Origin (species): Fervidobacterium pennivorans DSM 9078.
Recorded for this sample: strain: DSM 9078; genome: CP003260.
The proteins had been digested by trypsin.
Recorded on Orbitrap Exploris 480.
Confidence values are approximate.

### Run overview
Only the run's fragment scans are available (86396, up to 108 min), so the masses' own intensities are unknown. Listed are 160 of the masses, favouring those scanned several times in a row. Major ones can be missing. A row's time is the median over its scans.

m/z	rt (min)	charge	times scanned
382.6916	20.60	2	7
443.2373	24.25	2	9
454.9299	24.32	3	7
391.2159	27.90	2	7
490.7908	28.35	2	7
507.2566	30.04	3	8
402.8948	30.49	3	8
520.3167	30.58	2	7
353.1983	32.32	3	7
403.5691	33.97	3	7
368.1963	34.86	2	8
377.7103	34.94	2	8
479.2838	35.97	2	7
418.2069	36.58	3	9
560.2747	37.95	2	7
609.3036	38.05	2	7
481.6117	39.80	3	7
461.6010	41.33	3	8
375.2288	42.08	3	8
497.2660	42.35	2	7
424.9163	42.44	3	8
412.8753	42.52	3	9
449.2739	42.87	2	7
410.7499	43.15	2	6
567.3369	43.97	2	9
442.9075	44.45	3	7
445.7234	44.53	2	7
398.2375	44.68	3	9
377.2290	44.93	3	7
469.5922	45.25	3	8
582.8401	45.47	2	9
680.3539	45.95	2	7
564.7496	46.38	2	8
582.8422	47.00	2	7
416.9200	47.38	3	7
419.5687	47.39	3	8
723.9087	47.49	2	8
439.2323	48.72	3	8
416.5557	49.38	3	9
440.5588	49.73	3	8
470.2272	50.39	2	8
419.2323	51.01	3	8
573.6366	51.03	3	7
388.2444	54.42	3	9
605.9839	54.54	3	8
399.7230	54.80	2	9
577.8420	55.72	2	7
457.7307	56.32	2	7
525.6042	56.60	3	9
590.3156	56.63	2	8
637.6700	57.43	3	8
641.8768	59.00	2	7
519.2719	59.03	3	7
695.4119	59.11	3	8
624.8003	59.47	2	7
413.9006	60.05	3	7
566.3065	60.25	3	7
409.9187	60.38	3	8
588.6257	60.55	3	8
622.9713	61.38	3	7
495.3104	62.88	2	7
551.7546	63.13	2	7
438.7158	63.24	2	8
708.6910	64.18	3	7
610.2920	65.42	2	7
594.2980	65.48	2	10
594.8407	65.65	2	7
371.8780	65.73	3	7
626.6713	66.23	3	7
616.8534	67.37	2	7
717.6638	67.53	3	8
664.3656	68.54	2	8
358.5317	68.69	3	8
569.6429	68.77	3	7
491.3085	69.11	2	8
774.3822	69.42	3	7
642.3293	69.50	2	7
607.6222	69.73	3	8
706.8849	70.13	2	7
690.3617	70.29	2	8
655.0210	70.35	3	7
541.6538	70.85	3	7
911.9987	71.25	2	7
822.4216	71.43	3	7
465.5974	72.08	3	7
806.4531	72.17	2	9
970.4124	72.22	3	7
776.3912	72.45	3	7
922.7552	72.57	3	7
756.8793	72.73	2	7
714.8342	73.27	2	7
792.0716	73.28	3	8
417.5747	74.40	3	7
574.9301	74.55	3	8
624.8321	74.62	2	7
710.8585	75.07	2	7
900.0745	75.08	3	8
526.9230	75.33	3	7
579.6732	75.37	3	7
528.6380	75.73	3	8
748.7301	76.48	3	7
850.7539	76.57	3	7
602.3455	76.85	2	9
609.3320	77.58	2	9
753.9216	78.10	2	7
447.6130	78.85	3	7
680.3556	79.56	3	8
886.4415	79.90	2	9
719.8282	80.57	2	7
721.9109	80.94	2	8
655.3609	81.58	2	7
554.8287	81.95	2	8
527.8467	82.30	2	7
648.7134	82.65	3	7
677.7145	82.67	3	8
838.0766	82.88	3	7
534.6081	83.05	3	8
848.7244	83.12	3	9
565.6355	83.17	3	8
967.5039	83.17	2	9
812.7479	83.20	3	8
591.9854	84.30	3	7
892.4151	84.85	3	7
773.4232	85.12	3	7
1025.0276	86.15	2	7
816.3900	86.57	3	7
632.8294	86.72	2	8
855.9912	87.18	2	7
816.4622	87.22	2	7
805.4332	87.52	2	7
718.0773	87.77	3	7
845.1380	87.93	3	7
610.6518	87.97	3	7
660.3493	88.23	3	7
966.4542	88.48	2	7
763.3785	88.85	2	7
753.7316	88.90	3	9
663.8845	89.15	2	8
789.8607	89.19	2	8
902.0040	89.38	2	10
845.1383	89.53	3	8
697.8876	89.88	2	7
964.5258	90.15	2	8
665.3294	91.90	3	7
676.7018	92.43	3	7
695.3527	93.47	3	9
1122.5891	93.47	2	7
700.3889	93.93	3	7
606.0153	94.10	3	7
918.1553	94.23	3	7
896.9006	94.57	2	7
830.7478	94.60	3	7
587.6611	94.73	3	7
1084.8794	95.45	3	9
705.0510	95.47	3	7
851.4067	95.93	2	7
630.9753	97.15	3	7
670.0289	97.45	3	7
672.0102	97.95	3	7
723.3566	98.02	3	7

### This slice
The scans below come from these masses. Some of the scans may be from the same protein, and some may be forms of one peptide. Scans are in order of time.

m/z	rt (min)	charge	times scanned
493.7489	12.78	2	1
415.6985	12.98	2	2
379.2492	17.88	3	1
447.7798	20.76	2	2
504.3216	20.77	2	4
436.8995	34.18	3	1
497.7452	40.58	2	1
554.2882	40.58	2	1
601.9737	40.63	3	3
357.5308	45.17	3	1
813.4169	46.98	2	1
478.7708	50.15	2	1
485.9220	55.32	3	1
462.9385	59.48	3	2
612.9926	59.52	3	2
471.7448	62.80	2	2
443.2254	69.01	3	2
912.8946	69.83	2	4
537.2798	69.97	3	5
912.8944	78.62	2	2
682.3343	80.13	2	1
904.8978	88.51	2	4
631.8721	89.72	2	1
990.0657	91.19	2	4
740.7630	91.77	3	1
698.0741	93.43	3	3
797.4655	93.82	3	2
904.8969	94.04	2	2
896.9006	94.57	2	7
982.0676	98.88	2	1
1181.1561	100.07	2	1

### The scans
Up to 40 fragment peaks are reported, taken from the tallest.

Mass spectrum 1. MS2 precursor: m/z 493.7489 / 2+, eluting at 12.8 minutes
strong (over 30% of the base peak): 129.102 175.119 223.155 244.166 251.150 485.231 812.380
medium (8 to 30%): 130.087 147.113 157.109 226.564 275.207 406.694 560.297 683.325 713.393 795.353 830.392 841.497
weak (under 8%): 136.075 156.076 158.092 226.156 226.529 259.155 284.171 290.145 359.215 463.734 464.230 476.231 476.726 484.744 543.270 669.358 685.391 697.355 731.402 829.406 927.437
Proposed peptide: RFAGQHDR
Confidence: 99%
Protein: L-lysine 2,3-aminomutase (Ferpe_0541, H9UAY6)
Peak labels:
y1: 175.119
precursor-NH3(2+): 485.231
b7: 812.380
y7: 830.392
y6: 683.325
b5: 560.297
b7-NH3: 795.353
b7(2+): 406.694
y1-H2O: 157.109
precursor-H2O(2+): 484.744
b6: 697.355
b5-NH3: 543.270
y1-NH3: 158.092
a6: 669.358
y2: 290.145

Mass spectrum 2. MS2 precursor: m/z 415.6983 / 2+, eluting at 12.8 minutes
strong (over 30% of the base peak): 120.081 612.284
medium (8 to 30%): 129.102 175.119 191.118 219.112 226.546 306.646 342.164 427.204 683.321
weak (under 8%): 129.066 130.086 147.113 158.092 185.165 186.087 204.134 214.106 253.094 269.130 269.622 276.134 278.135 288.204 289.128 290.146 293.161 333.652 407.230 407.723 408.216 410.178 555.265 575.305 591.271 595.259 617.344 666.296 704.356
Against scan 1, this peptide measures about 156.10 Da lighter. The peaks in common include that scan's y1, y2 and y6.
Proposed peptide: FAGQHDR
Confidence: 99%
Protein: L-lysine 2,3-aminomutase (Ferpe_0541, H9UAY6)
Peak labels:
F immonium: 120.081
y5: 612.284
y6: 683.321
a2: 191.118
y1: 175.119
y6(2+): 342.164
y3: 427.204
y5(2+): 306.646
b2: 219.112
y2: 290.146
y5-NH3: 595.259
y4-NH3(2+): 269.622
y4: 555.265
y6-NH3: 666.296
y6-NH3(2+): 333.652
y4-H2O(2+): 269.130
y3-NH3: 410.178
int. AG: 129.066
int. GQ: 186.087
y1-NH3: 158.092
int. HD: 253.094
b3: 276.134
y4(2+): 278.135

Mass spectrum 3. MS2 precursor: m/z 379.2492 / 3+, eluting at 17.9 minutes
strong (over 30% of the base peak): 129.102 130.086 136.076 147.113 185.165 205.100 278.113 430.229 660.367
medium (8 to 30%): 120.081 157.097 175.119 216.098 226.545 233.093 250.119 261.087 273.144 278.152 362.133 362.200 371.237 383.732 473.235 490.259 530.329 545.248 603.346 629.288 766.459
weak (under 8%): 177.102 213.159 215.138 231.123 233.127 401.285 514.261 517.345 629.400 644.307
Proposed peptide: KIKHVEIIR
Confidence: 90%
Protein: L-lysine 2,3-aminomutase (Ferpe_0541, H9UAY6)
Peak labels:
y1: 175.119
y4: 530.329
y6(2+): 383.732
y6: 766.459
y3: 401.285
y5: 629.400

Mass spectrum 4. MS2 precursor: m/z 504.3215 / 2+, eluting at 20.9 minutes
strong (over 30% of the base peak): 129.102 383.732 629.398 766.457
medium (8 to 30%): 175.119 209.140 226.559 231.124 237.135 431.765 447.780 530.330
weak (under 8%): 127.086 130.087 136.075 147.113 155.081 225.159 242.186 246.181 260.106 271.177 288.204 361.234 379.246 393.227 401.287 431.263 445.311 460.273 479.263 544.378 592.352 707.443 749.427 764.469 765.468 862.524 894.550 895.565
Compared with scan 3, this peptide measures about 128.10 Da lighter. Recurring here: scan 3's y1, y3, y4, y5, y6 and y6(2+).
Proposed peptide: IKHVEIIR
Confidence: 99%
Protein: L-lysine 2,3-aminomutase (Ferpe_0541, H9UAY6)
Peak labels:
y6(2+): 383.732
y6: 766.457
y5: 629.398
y4: 530.330
y7(2+): 447.780
y1: 175.119
int. HV: 237.135
int. HV-CO: 209.140
b2: 242.186
y3: 401.287
b3-H2O: 361.234
y7: 894.550
b2-NH3: 225.159
b3: 379.246
y6-NH3: 749.427
int. HVEI: 479.263
y2-NH3: 271.177
y2: 288.204
Further peaks fit a co-eluting peptide: SGPGYVIGKK (2+, m/z 503.29): y1 147.113, y4 445.311, y5 544.378, y6 707.443, y7 764.469

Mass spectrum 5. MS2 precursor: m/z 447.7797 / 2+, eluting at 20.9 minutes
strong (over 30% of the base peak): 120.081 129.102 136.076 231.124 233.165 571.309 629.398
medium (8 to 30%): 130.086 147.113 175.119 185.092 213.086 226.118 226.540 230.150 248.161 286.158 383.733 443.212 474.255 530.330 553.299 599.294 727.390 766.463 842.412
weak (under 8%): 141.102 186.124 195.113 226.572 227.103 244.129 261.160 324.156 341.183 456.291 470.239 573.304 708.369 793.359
Against scan 4, this peptide measures about 113.08 Da lighter. The peaks in common include scan 4's y1, y4, y5, y6 and y6(2+).
Proposed peptide: KHVEIIR
Confidence: 80%
Protein: L-lysine 2,3-aminomutase (Ferpe_0541, H9UAY6), if the peptide is right
Peak labels:
y5: 629.398
y6(2+): 383.733
y1: 175.119
y6: 766.463
y4: 530.330

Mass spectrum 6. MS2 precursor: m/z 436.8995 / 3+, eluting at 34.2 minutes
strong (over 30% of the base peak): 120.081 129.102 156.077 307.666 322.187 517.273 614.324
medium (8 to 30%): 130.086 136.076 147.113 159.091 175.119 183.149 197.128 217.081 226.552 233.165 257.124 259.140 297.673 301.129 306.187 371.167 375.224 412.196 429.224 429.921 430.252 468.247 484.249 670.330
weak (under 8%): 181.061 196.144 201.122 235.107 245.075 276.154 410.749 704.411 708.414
Proposed peptide: KYHPIWLNTH
Confidence: 98%
Protein: L-lysine 2,3-aminomutase (Ferpe_0541, H9UAY6)
Peak labels:
y1: 156.077
W immonium: 159.091
y5: 670.330
y3: 371.167
y2: 257.124
b3: 429.224
y4: 484.249
b3-NH3: 412.196
Y immonium: 136.076

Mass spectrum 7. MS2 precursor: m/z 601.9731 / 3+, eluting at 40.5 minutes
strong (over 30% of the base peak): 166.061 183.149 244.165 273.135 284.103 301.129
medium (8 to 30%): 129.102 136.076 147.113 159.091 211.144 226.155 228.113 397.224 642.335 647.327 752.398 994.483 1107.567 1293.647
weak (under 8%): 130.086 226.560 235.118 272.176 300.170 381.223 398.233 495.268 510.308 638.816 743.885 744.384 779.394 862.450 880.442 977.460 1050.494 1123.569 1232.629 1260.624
Proposed peptide: YHPIWLNTHFNHPK
Confidence: 99%
Protein: L-lysine 2,3-aminomutase (Ferpe_0541, H9UAY6)
Peak labels:
b2: 301.129
a2: 273.135
y2: 244.165
int. PI-CO: 183.149
int. PI: 211.144
y1-H2O: 129.102
y8: 994.483
W immonium: 159.091
int. PIW: 397.224
y12(2+): 752.398
y10: 1293.647
y9: 1107.567
y10(2+): 647.327
Y immonium: 136.076
y1: 147.113
y2-H2O: 226.155
y5: 642.335
y6: 779.394
y7: 880.442
int. IW-CO: 272.176
y10-NH3(2+): 638.816
int. IW: 300.170
y8-NH3: 977.460
y12-NH3(2+) iso1: 744.384
y12-NH3(2+): 743.885
y4: 495.268
int. HP: 235.118
int. PIWL: 510.308
y3: 381.223
y1-NH3: 130.086

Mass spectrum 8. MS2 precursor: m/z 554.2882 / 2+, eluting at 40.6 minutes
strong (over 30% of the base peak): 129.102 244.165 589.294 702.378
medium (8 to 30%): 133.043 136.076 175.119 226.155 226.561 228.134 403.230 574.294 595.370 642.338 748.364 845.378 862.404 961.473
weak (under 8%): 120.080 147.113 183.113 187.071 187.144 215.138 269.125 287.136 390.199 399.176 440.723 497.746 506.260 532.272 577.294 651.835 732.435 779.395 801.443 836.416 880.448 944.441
Relative to scan 7, this peptide measures about 696.34 Da lighter. The peaks in common include scan 7's y1, y2, y5, y6 and y7.
Proposed peptide: LNTHFNHPK
Confidence: 99%
Protein: L-lysine 2,3-aminomutase (Ferpe_0541, H9UAY6)
Peak labels:
y1-H2O: 129.102
y2: 244.165
b8: 961.473
y5: 642.338
y2-H2O: 226.155
b2: 228.134
y1: 147.113
y6: 779.395
y6(2+): 390.199
y7: 880.448
F immonium: 120.080
int. HFN: 399.176
b8-NH3: 944.441
y8(2+): 497.746
y7(2+): 440.723

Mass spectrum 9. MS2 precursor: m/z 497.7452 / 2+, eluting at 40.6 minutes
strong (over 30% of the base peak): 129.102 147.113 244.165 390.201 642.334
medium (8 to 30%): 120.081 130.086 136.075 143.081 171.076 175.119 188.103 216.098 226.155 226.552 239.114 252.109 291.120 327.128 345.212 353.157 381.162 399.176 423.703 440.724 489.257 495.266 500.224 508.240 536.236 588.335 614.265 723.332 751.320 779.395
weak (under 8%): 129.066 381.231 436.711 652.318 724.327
Relative to scan 8, this peptide measures about 113.09 Da lighter. Shared peaks include that scan's y1, y2, y5, y6, y6(2+) and y7(2+).
Proposed peptide: NTHFNHPK
Confidence: 99%
Protein: L-lysine 2,3-aminomutase (Ferpe_0541, H9UAY6)
Peak labels:
y2: 244.165
y1-H2O: 129.102
y6(2+): 390.201
y5: 642.334
y1: 147.113
y2-H2O: 226.155
int. HFN: 399.176
y6: 779.395
F immonium: 120.081
a2: 188.103
int. HFNH: 536.236
b3: 353.157
y1-NH3: 130.086
a6: 723.332
y4: 495.266
b6: 751.320
int. NH: 252.109
b5: 614.265
b4: 500.224
y7(2+): 440.724
int. TH: 239.114
b2: 216.098

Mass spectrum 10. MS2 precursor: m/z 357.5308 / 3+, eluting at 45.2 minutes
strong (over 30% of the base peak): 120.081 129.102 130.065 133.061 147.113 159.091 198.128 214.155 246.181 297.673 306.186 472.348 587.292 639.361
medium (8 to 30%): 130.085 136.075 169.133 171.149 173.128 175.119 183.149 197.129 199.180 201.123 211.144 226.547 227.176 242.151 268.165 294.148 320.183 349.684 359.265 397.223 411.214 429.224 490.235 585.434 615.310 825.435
Proposed peptide: KYHPIWLN
Confidence: 95%
Protein: L-lysine 2,3-aminomutase (Ferpe_0541, H9UAY6)
Peak labels:
y1: 133.061
W immonium: 159.091
b5: 639.361
b3: 429.224
b6: 825.435
Y immonium: 136.075
b3-H2O: 411.214
int. PIW: 397.223
b5(2+): 320.183

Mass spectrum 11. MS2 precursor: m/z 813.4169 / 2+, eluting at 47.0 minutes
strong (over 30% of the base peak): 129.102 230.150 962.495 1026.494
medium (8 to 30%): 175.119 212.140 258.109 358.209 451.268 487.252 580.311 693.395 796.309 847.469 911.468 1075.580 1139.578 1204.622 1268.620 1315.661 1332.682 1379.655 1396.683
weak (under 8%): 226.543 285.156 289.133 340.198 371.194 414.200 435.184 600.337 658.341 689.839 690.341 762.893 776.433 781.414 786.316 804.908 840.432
Proposed peptide: TKQEIDAM(ox)IEYIR
Confidence: 99%
Protein: L-lysine 2,3-aminomutase (Ferpe_0541, H9UAY6)
Peak labels:
b2: 230.150
y8: 1026.494
y8-CH4SO: 962.495
y11-CH4SO: 1332.682
y10-CH4SO: 1204.622
b3: 358.209
y9-CH4SO: 1075.580
y10: 1268.620
y11: 1396.683
y9: 1139.578
y7-CH4SO: 847.469
y1: 175.119
y7: 911.468
b2-H2O: 212.140
int. QE: 258.109
y3: 451.268
y5: 693.395
y4: 580.311
b4: 487.252
y11-NH3: 1379.655
y11-H2O(2+) iso1: 690.341
y11-H2O(2+): 689.839
b3-H2O: 340.198
y6-CH4SO: 776.433
precursor-CH4SO(2+): 781.414
y6: 840.432
b5: 600.337
y12(2+): 762.893
int. QEI: 371.194
precursor-NH3(2+): 804.908

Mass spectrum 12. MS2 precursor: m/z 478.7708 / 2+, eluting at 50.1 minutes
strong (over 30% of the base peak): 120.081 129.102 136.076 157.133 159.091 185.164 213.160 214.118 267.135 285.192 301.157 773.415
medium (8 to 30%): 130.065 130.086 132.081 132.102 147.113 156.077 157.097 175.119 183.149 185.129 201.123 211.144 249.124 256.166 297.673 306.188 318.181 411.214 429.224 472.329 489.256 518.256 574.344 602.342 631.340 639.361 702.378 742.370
Proposed peptide: KYHPIWL
Confidence: 30%
Protein: L-lysine 2,3-aminomutase (Ferpe_0541, H9UAY6), if the peptide is right
Peak labels:
W immonium: 159.091
Y immonium: 136.076
b5: 639.361
y2: 318.181
b3: 429.224
y1: 132.102
b3-H2O: 411.214

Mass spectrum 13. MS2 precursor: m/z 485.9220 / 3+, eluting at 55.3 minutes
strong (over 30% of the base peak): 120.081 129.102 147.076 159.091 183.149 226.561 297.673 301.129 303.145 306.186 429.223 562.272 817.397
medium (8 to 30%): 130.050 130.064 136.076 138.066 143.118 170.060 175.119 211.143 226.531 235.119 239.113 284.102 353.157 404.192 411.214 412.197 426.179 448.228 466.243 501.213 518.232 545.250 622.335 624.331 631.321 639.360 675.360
Compared with scan 6, this peptide measures about 147.07 Da heavier. The peaks in common include that scan's b3. Shifted by that mass: that scan's y1 to 303.145 (y2 here), y2 to 404.192 (y3 here), y3 to 518.232 (y4 here), y4 to 631.321 (y5 here), y5 to 817.397 (y6 here).
Proposed peptide: KYHPIWLNTHF
Confidence: 99%
Protein: L-lysine 2,3-aminomutase (Ferpe_0541, H9UAY6)
Peak labels:
W immonium: 159.091
y2: 303.145
b3: 429.223
y6: 817.397
F immonium: 120.081
y5: 631.321
b3-NH3: 412.197
y4: 518.232
b3-H2O: 411.214
Y immonium: 136.076
y3: 404.192
b5-NH3: 622.335
b5: 639.360
y4-NH3: 501.213
int. LNTH: 466.243
int. NTH: 353.157

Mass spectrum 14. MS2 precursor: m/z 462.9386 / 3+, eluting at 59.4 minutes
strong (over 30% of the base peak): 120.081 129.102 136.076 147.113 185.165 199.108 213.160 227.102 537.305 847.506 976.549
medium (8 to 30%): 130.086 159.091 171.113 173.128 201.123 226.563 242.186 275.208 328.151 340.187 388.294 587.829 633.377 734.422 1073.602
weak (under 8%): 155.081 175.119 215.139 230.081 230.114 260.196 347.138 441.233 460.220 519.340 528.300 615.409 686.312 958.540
Proposed peptide: IVTPELTNMLKK
Confidence: 99%
Protein: L-lysine 2,3-aminomutase (Ferpe_0541, H9UAY6)
Peak labels:
a2: 185.165
y1-H2O: 129.102
y9(2+): 537.305
y1: 147.113
b2: 213.160
y7: 847.506
int. TP: 199.108
int. PE: 227.102
y8: 976.549
y6: 734.422
y1-NH3: 130.086
int. TP-CO: 171.113
y2: 275.208
y9: 1073.602
y10(2+): 587.829
int. VT-CO: 173.128
int. VT: 201.123
int. TPE: 328.151
y5: 633.377
int. PEL: 340.187
int. LK: 242.186
y3: 388.294
int. TNM: 347.138
y8-H2O: 958.540
int. TPEL: 441.233
y9-H2O(2+): 528.300
int. LTNM: 460.220
int. LT: 215.139

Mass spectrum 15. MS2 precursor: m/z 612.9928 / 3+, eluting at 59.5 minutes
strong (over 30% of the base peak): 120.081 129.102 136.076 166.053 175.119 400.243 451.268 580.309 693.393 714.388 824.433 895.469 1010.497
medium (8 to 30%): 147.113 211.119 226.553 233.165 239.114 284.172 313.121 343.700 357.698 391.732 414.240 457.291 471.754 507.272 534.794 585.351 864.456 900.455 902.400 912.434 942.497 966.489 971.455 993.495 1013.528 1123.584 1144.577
Against scan 11, the neutral mass is about 211.14 Da heavier. Shared peaks include scan 11's y1, y3, y4 and y5.
Proposed peptide: ARTKQEIDAMIEYIR
Confidence: 99%
Protein: L-lysine 2,3-aminomutase (Ferpe_0541, H9UAY6)
Peak labels:
y8: 1010.497
y5: 693.393
y4: 580.309
y7: 895.469
y6: 824.433
b6: 714.388
y1: 175.119
y3: 451.268
Y immonium: 136.076
b6(2+): 357.698
b8(2+): 471.754
b8: 942.497
b9: 1013.528
b4: 457.291
b7(2+): 414.240
b2-NH3: 211.119
b5: 585.351
b9(2+): 507.272
b10: 1144.577
y9: 1123.584
b5-H2O(2+): 284.172

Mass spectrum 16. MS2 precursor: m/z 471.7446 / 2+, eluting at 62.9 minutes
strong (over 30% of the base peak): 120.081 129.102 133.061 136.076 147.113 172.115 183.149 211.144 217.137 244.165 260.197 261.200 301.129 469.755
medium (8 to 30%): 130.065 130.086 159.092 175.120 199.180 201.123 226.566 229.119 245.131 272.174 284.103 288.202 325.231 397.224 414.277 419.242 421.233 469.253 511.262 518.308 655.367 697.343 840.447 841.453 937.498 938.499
Relative to scan 10, the neutral mass is about 128.10 Da lighter. Recurring here: that scan's y1. Moved by the same mass: that scan's b3 to 301.129 (b2 here), b5 to 511.262 (b4 here), b6 to 697.343 (b5 here).
Proposed peptide: YHPIWLN
Confidence: 95%
Protein: L-lysine 2,3-aminomutase (Ferpe_0541, H9UAY6)
Peak labels:
y1: 133.061
Y immonium: 136.076
b2: 301.129
W immonium: 159.092
int. PIW: 397.224
y2-NH3: 229.119
b5: 697.343
b4: 511.262

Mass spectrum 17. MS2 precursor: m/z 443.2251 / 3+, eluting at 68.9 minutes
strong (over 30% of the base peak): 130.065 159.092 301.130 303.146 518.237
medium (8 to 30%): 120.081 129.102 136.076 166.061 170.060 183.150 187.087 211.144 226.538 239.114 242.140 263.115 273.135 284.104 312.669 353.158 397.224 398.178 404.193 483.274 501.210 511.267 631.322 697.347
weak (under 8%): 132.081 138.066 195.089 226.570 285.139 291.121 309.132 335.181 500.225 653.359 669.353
Relative to scan 13, this peptide measures about 128.09 Da lighter. Recurring here: that scan's y2, y3, y4 and y5. Moved by the same mass: that scan's b3 to 301.130 (b2 here), b5 to 511.267 (b4 here).
Proposed peptide: YHPIWLNTHF
Confidence: 99%
Protein: L-lysine 2,3-aminomutase (Ferpe_0541, H9UAY6)
Peak labels:
W immonium: 159.092
b2: 301.130
y2: 303.146
y4: 518.237
b4: 511.267
int. PI-CO: 183.150
y5: 631.322
int. PI: 211.144
int. TH: 239.114
Y immonium: 136.076
b5: 697.347
y3: 404.193
a2: 273.135
int. NTH: 353.158
F immonium: 120.081
y4-NH3: 501.210
int. PIW: 397.224
a4: 483.274
a5: 669.353
y4-H2O: 500.225

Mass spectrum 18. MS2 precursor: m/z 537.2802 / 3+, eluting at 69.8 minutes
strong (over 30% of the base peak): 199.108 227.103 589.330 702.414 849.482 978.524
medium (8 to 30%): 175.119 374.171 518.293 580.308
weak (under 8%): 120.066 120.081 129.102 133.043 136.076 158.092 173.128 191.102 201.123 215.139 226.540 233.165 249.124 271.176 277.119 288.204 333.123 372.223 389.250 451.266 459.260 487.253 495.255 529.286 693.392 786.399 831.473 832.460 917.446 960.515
Relative to scan 11, the neutral mass is about 16.00 Da lighter. The peaks in common include scan 11's b4, y1, y3, y4 and y5.
Proposed peptide: TKQEIDAMIEYIR
Confidence: 90%
Protein: L-lysine 2,3-aminomutase (Ferpe_0541, H9UAY6)
Peak labels:
y1: 175.119
y4: 580.308
y5: 693.392
y3: 451.266
a4: 459.260
b4: 487.253
b7: 786.399
y2-NH3: 271.176
y2: 288.204
y1-NH3: 158.092
Y immonium: 136.076
b8: 917.446

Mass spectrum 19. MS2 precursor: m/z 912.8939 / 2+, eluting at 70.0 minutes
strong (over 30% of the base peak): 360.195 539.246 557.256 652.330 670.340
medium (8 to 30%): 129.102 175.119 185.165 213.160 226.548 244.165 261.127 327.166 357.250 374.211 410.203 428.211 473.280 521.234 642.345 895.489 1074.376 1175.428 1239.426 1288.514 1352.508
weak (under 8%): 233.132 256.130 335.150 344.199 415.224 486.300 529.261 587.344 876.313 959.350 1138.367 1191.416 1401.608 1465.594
Proposed peptide: VLM(ox)LITDM(ox)C(cam)SMYC(cam)R
Confidence: 95%
Protein: L-lysine 2,3-aminomutase (Ferpe_0541, H9UAY6)
Peak labels:
b3: 360.195
y9: 1239.426
y9-CH4SO: 1175.428
b2: 213.160
b4: 473.280
y10-CH4SO: 1288.514
y10: 1352.508
int. LM(ox)L: 374.211
a2: 185.165
y8-CH4SO: 1074.376
y1: 175.119
y11: 1465.594
y7-CH4SO: 959.350
y6: 876.313
y2: 335.150

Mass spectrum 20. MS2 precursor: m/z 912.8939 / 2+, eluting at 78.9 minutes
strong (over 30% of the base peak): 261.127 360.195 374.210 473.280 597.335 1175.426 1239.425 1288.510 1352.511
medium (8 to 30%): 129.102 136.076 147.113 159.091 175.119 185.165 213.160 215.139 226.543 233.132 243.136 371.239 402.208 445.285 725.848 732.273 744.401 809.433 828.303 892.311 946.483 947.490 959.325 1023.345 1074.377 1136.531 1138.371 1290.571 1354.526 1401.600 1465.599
The same precursor as scan 19, but 9 min later. A modification may sit on another residue here, which would move the fragments between the two sites. The peaks in common include scan 19's b2, b3, b4, y1, y9, y10 and y11.
Proposed peptide: VLM(ox)LITDMC(cam)SM(ox)YC(cam)R
Confidence: 99%
Protein: L-lysine 2,3-aminomutase (Ferpe_0541, H9UAY6)
Peak labels:
y9-CH4SO: 1175.426
b3: 360.195
y9: 1239.425
int. LM(ox): 261.127
b4: 473.280
y10-CH4SO: 1288.510
int. LM(ox)L: 374.210
y10: 1352.511
y8-CH4SO: 1074.377
y11-CH4SO: 1401.600
b2: 213.160
int. LM(ox)-CO: 233.132
y8: 1138.371
y7: 1023.345
a2: 185.165
int. IT: 215.139
y1: 175.119
y11: 1465.599
Y immonium: 136.076
y6: 892.311
a4: 445.285

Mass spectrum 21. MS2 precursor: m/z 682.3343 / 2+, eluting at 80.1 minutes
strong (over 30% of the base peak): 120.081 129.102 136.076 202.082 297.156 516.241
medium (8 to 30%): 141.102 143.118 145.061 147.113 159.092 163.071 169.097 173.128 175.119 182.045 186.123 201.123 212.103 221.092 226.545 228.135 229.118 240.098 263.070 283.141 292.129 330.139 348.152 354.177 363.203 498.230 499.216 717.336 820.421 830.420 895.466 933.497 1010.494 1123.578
Compared with scan 15, the neutral mass is about 473.30 Da lighter. Shared peaks include that scan's y1, y7, y8 and y9.
Proposed peptide: (pyro)-QEIDAMIEYIR
Confidence: 90%
Protein: L-lysine 2,3-aminomutase (Ferpe_0541, H9UAY6)
Peak labels:
Y immonium: 136.076
y1: 175.119
y7: 895.466
y8: 1010.494
y9: 1123.578

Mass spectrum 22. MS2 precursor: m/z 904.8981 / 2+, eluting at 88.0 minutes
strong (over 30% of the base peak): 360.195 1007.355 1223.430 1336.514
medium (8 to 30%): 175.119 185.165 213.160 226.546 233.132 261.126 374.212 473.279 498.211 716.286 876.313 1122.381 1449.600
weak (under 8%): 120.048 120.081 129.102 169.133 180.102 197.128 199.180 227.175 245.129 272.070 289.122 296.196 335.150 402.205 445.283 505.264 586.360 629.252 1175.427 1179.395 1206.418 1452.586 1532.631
Against scan 19, this peptide measures about 15.99 Da lighter. The peaks in common include scan 19's b2, b3, b4, y1, y2 and y6. Shifted by that mass: scan 19's y9 to 1223.430, y10 to 1336.514, y11 to 1449.600.
Proposed peptide: VLM(ox)LITDMC(cam)SMYC(cam)R
Confidence: 99%
Protein: L-lysine 2,3-aminomutase (Ferpe_0541, H9UAY6)
Peak labels:
y9: 1223.430
b3: 360.195
y10: 1336.514
y7: 1007.355
y11: 1449.600
y8: 1122.381
int. LM(ox): 261.126
b2: 213.160
b4: 473.279
int. LM(ox)L: 374.212
int. LM(ox)-CO: 233.132
a2: 185.165
y6: 876.313
y1: 175.119
y5: 716.286
y3: 498.211
b3-CH4SO: 296.196
y2: 335.150
a4: 445.283
y12-CH4SO: 1532.631
y4: 629.252
int. LI-CO: 199.180
b5: 586.360
int. LI: 227.175

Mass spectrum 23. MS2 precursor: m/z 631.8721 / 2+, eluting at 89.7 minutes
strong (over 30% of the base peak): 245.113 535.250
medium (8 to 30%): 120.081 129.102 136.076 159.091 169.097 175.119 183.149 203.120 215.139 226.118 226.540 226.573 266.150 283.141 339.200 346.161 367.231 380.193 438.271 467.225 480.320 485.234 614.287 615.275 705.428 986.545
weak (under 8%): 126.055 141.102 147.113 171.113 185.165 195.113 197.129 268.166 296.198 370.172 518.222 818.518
Proposed peptide: APVVLPQIVTPE
Confidence: 99%
Protein: L-lysine 2,3-aminomutase (Ferpe_0541, H9UAY6)
Peak labels:
y2: 245.113
y3: 346.161
int. LPQ: 339.200
b2: 169.097
b4: 367.231
int. VLPQ: 438.271
b5: 480.320
b7: 705.428
b3: 268.166
int. PVV: 296.198
a2: 141.102
b8: 818.518

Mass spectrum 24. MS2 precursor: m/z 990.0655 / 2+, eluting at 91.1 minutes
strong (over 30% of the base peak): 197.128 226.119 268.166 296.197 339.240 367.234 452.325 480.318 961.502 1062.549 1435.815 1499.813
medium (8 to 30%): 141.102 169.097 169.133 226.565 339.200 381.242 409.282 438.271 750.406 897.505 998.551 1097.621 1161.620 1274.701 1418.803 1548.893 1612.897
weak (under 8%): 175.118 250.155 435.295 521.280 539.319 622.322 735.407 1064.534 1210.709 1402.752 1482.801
Compared with scan 23, the neutral mass is about 716.39 Da heavier. Shared peaks include that scan's b2, b3, b4 and b5. Shifted by that mass: scan 23's y2 to 961.502 (y8 here), y3 to 1062.549 (y9 here).
Proposed peptide: APVVLPQIVTPELTNM(ox)LK
Confidence: 99%
Protein: L-lysine 2,3-aminomutase (Ferpe_0541, H9UAY6)
Peak labels:
y13: 1499.813
b4: 367.234
y13-CH4SO: 1435.815
b3: 268.166
y8: 961.502
int. PVV: 296.197
b5: 480.318
a5: 452.325
a4: 339.240
int. PQ: 226.119
y9: 1062.549
int. PV: 197.128
y10: 1161.620
b2: 169.097
int. PVVL: 409.282
y16-NH3(2+): 897.505
int. PV-CO: 169.133
y9-CH4SO: 998.551
y11: 1274.701
int. LPQ: 339.200
y10-CH4SO: 1097.621
int. VLPQ: 438.271
y14: 1612.897
a2: 141.102
y13(2+): 750.406
y14-CH4SO: 1548.893
y11-CH4SO: 1210.709
b3-H2O: 250.155
y6: 735.407
int. PQIVT: 539.319
y5: 622.322
y4: 521.280
y12: 1402.752

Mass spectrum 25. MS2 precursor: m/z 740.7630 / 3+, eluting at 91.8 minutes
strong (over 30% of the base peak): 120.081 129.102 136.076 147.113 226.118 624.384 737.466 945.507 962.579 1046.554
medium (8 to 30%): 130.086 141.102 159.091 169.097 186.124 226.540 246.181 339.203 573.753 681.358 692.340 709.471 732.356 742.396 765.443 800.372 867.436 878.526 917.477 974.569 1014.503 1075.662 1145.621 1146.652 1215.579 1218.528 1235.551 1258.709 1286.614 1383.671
Proposed peptide: TRAPVVLPQIVTPELTNMLK
Confidence: 90%
Protein: L-lysine 2,3-aminomutase (Ferpe_0541, H9UAY6)
Peak labels:
b7: 737.466
y1-H2O: 129.102
y1: 147.113
y8: 945.507
b9: 962.579
y9: 1046.554
b6: 624.384
y1-NH3: 130.086
y10: 1145.621
a7: 709.471
int. LPQ: 339.203
b10: 1075.662
y11: 1258.709

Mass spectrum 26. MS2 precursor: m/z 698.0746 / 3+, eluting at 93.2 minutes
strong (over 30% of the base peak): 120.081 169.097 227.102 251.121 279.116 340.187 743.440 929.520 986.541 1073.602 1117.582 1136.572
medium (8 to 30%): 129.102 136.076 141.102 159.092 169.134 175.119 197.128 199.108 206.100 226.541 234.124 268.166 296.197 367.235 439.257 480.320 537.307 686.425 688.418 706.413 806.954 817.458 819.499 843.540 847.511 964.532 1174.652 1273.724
Relative to scan 14, the neutral mass is about 705.41 Da heavier. Shared peaks include that scan's y7, y9 and y9(2+).
Proposed peptide: APVVLPQ(deam)IVTPELTNMLKK
Confidence: 95%
Protein: L-lysine 2,3-aminomutase (Ferpe_0541, H9UAY6)
Peak labels:
y9: 1073.602
int. LPQ(deam): 340.187
b2: 169.097
y1-H2O: 129.102
y10: 1174.652
b3: 268.166
a2: 141.102
b4: 367.235
y9(2+): 537.307
int. PVV: 296.197
b8: 819.499
y11: 1273.724
b5: 480.320
int. VLPQ(deam): 439.257
b7: 706.413
y7: 847.511
y14(2+): 806.954

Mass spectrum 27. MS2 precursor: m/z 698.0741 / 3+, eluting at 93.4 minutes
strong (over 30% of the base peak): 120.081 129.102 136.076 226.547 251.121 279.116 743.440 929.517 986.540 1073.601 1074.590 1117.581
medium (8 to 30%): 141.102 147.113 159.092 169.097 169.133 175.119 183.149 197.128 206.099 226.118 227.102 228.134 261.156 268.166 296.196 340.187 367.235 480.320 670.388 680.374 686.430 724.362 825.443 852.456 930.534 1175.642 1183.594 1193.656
The same precursor as scan 26 and at about the same time. A modification may sit on another residue here, which would move the fragments between the two sites. Recurring here: scan 26's b2, b3, b4 and b5.
Proposed peptide: APVVLPQIVTPELTN(deam)MLKK
Confidence: 75%
Protein: L-lysine 2,3-aminomutase (Ferpe_0541, H9UAY6), if the peptide is right
Peak labels:
y1-H2O: 129.102
y9: 1074.590
b2: 169.097
y10: 1175.642
y1: 147.113
a2: 141.102
b3: 268.166
b4: 367.235
b5: 480.320

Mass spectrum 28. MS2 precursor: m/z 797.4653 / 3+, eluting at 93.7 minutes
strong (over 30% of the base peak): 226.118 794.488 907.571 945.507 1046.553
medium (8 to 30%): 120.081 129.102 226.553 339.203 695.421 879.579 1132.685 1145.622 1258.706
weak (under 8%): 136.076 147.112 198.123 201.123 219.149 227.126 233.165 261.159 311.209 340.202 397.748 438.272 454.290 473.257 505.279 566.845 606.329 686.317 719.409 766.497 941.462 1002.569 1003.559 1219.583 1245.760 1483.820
Compared with scan 25, this peptide measures about 170.11 Da heavier. Shared peaks include scan 25's y1, y8, y9, y10 and y11. Moved by the same mass: scan 25's b6 to 794.488 (b8 here), b7 to 907.571 (b9 here), b9 to 1132.685 (b11 here), b10 to 1245.760 (b12 here).
Proposed peptide: IGTRAPVVLPQIVTPELTNMLK
Confidence: 99%
Protein: L-lysine 2,3-aminomutase (Ferpe_0541, H9UAY6)
Peak labels:
b9: 907.571
int. PQ: 226.118
y8: 945.507
b8: 794.488
y9: 1046.553
a9: 879.579
y10: 1145.622
int. LPQ: 339.203
b11: 1132.685
y11: 1258.706
b7: 695.421
y1-H2O: 129.102
int. PQ-CO: 198.123
y8(2+): 473.257
a8: 766.497
y13: 1483.820
b11(2+): 566.845
y6: 719.409
int. VLPQ: 438.272
y5: 606.329
y1: 147.112
b9(2+): 454.290
int. VT: 201.123
y4: 505.279
b8(2+): 397.748
b12: 1245.760
int. PELTNM: 686.317

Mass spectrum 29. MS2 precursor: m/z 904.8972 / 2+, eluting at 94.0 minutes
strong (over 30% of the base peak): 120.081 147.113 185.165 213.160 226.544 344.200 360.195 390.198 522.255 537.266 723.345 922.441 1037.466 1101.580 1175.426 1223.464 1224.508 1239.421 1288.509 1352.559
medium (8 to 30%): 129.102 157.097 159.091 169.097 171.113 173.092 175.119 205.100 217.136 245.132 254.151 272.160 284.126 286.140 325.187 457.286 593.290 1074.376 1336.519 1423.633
Relative to scan 19, the neutral mass is about 15.99 Da lighter. Recurring here: that scan's b2, y1 and y9. Shifted by that mass: scan 19's b3 to 344.200, b4 to 457.286.
Proposed peptide: VLMLITDM(ox)C(cam)SMYC(cam)R
Confidence: 75%
Close rivals: VLMLITDMC(cam)SM(ox)YC(cam)R, probability 15%
Protein: L-lysine 2,3-aminomutase (Ferpe_0541, H9UAY6)
Peak labels (first sequence):
b2: 213.160
b3: 344.200
y9: 1239.421
y9-CH4SO: 1175.426
a2: 185.165
y10-CH4SO: 1288.509
b4: 457.286
y8-CH4SO: 1074.376
y1: 175.119
Further peaks fit a co-eluting peptide: LGLTAEWDAQWFNEK (2+, m/z 904.44): y1 147.113, b2 171.113, y3 390.198, y4 537.266, y5 723.345, y7 922.441, y8 1037.466, y11 1423.633

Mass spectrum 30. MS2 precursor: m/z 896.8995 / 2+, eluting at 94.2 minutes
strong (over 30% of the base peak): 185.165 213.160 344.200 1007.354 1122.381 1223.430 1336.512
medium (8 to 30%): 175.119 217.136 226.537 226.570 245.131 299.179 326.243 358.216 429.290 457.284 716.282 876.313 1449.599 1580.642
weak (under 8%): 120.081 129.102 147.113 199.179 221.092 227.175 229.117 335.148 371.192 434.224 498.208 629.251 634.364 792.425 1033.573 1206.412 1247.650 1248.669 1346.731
Against scan 22, this peptide measures about 16.00 Da lighter. Recurring here: scan 22's y4, y5, y6, y7, y8, y9, y10 and y11. Moved by the same mass: that scan's b3 to 344.200, b4 to 457.284.
Proposed peptide: VLMLITDMC(cam)SMYC(cam)R
Confidence: 99%
Protein: L-lysine 2,3-aminomutase (Ferpe_0541, H9UAY6)
Peak labels:
y9: 1223.430
b2: 213.160
y10: 1336.512
b3: 344.200
y7: 1007.354
a2: 185.165
y8: 1122.381
y11: 1449.599
int. LM: 245.131
b4: 457.284
y6: 876.313
int. LM-CO: 217.136
int. LML: 358.216
y12: 1580.642
y5: 716.282
a4: 429.290
y1: 175.119
y3: 498.208
y2: 335.148
int. LI-CO: 199.179
int. LI: 227.175
y4: 629.251
y9-NH3: 1206.412

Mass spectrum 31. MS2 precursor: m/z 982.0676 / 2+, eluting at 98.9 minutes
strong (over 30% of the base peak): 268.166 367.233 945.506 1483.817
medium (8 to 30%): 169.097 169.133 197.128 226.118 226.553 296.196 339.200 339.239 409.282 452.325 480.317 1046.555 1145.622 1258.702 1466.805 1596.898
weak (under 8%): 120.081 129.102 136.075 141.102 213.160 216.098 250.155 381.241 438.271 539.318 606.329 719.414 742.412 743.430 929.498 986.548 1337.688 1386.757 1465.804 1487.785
Relative to scan 24, this peptide measures about 16.00 Da lighter. Recurring here: that scan's b2, b3, b4 and b5. Shifted by that mass: scan 24's y5 to 606.329, y6 to 719.414, y8 to 945.506, y9 to 1046.555, y10 to 1145.622.
Proposed peptide: APVVLPQIVTPELTNMLK
Confidence: 99%
Protein: L-lysine 2,3-aminomutase (Ferpe_0541, H9UAY6)
Peak labels:
y13: 1483.817
b4: 367.233
y8: 945.506
b3: 268.166
y9: 1046.555
int. PVV: 296.196
a5: 452.325
y10: 1145.622
b5: 480.317
a4: 339.239
b2: 169.097
int. PV: 197.128
int. PQ: 226.118
y11: 1258.702
int. PVVL: 409.282
int. PV-CO: 169.133
int. LPQ: 339.200
y14: 1596.898
y13-H2O iso1: 1466.805
int. VLPQ: 438.271
y13(2+): 742.412
a2: 141.102
y6: 719.414
int. TN: 216.098
y1-H2O: 129.102
y13-H2O: 1465.804
b3-H2O: 250.155
y12: 1386.757
int. PQIVT: 539.318
int. VL: 213.160
y5: 606.329

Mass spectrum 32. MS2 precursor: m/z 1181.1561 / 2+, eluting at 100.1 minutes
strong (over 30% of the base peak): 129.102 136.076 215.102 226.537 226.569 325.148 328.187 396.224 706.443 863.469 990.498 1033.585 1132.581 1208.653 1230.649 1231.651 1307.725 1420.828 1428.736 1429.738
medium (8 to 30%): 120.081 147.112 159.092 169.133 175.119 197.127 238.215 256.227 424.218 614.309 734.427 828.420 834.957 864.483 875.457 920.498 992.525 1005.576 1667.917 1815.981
Proposed peptide: DVLLSGGDALLVGIEMLEYILK
Confidence: 90%
Protein: L-lysine 2,3-aminomutase (Ferpe_0541, H9UAY6)
Peak labels:
b3: 328.187
y10: 1208.653
b2: 215.102
y11: 1307.725
y12: 1420.828
Y immonium: 136.076
y1-H2O: 129.102
b9: 828.420
y17-H2O: 1815.981
y1: 147.112

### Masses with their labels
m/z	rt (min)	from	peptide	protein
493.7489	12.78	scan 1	RFAGQHDR	L-lysine 2,3-aminomutase (H9UAY6)
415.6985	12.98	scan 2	FAGQHDR	L-lysine 2,3-aminomutase (H9UAY6)
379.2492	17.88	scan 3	KIKHVEIIR	L-lysine 2,3-aminomutase (H9UAY6)
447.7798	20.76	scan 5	KHVEIIR (uncertain)	L-lysine 2,3-aminomutase (H9UAY6), if the peptide is right
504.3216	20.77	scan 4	IKHVEIIR	L-lysine 2,3-aminomutase (H9UAY6)
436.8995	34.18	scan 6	KYHPIWLNTH	L-lysine 2,3-aminomutase (H9UAY6)
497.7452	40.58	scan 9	NTHFNHPK	L-lysine 2,3-aminomutase (H9UAY6)
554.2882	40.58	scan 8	LNTHFNHPK	L-lysine 2,3-aminomutase (H9UAY6)
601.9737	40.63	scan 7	YHPIWLNTHFNHPK	L-lysine 2,3-aminomutase (H9UAY6)
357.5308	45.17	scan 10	KYHPIWLN	L-lysine 2,3-aminomutase (H9UAY6)
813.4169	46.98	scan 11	TKQEIDAM(ox)IEYIR	L-lysine 2,3-aminomutase (H9UAY6)
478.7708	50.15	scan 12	KYHPIWL (only a guess)	L-lysine 2,3-aminomutase (H9UAY6), if the peptide is right
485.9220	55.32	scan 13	KYHPIWLNTHF	L-lysine 2,3-aminomutase (H9UAY6)
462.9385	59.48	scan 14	IVTPELTNMLKK	L-lysine 2,3-aminomutase (H9UAY6)
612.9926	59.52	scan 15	ARTKQEIDAMIEYIR	L-lysine 2,3-aminomutase (H9UAY6)
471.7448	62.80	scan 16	YHPIWLN	L-lysine 2,3-aminomutase (H9UAY6)
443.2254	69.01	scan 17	YHPIWLNTHF	L-lysine 2,3-aminomutase (H9UAY6)
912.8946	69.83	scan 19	VLM(ox)LITDM(ox)C(cam)SMYC(cam)R	L-lysine 2,3-aminomutase (H9UAY6)
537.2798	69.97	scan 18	TKQEIDAMIEYIR	L-lysine 2,3-aminomutase (H9UAY6)
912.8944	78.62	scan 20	VLM(ox)LITDMC(cam)SM(ox)YC(cam)R	L-lysine 2,3-aminomutase (H9UAY6)
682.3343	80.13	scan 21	(pyro)-QEIDAMIEYIR	L-lysine 2,3-aminomutase (H9UAY6)
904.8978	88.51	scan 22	VLM(ox)LITDMC(cam)SMYC(cam)R	L-lysine 2,3-aminomutase (H9UAY6)
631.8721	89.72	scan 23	APVVLPQIVTPE	L-lysine 2,3-aminomutase (H9UAY6)
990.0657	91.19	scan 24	APVVLPQIVTPELTNM(ox)LK	L-lysine 2,3-aminomutase (H9UAY6)
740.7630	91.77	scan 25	TRAPVVLPQIVTPELTNMLK	L-lysine 2,3-aminomutase (H9UAY6)
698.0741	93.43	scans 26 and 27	APVVLPQ(deam)IVTPELTNMLKK	L-lysine 2,3-aminomutase (H9UAY6)
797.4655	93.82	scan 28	IGTRAPVVLPQIVTPELTNMLK	L-lysine 2,3-aminomutase (H9UAY6)
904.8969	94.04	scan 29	VLMLITDM(ox)C(cam)SMYC(cam)R (site uncertain)	L-lysine 2,3-aminomutase (H9UAY6)
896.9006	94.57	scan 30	VLMLITDMC(cam)SMYC(cam)R	L-lysine 2,3-aminomutase (H9UAY6)
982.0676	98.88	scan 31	APVVLPQIVTPELTNMLK	L-lysine 2,3-aminomutase (H9UAY6)
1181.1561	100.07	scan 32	DVLLSGGDALLVGIEMLEYILK	L-lysine 2,3-aminomutase (H9UAY6)

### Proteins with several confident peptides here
- Scans 1, 2, 3, 4, 6, 7, 8, 9, 10, 11, 13, 14, 15, 16, 17, 18, 19, 20, 21, 22, 23, 24, 25, 26, 28, 29, 30, 31 and 32: 23 peptides of L-lysine 2,3-aminomutase (Ferpe_0541, H9UAY6). These scans cover residues 119-132, 138-160, 167-188 and 192-237 of its 427 residues. Scans 5, 12 and 27 may belong here too.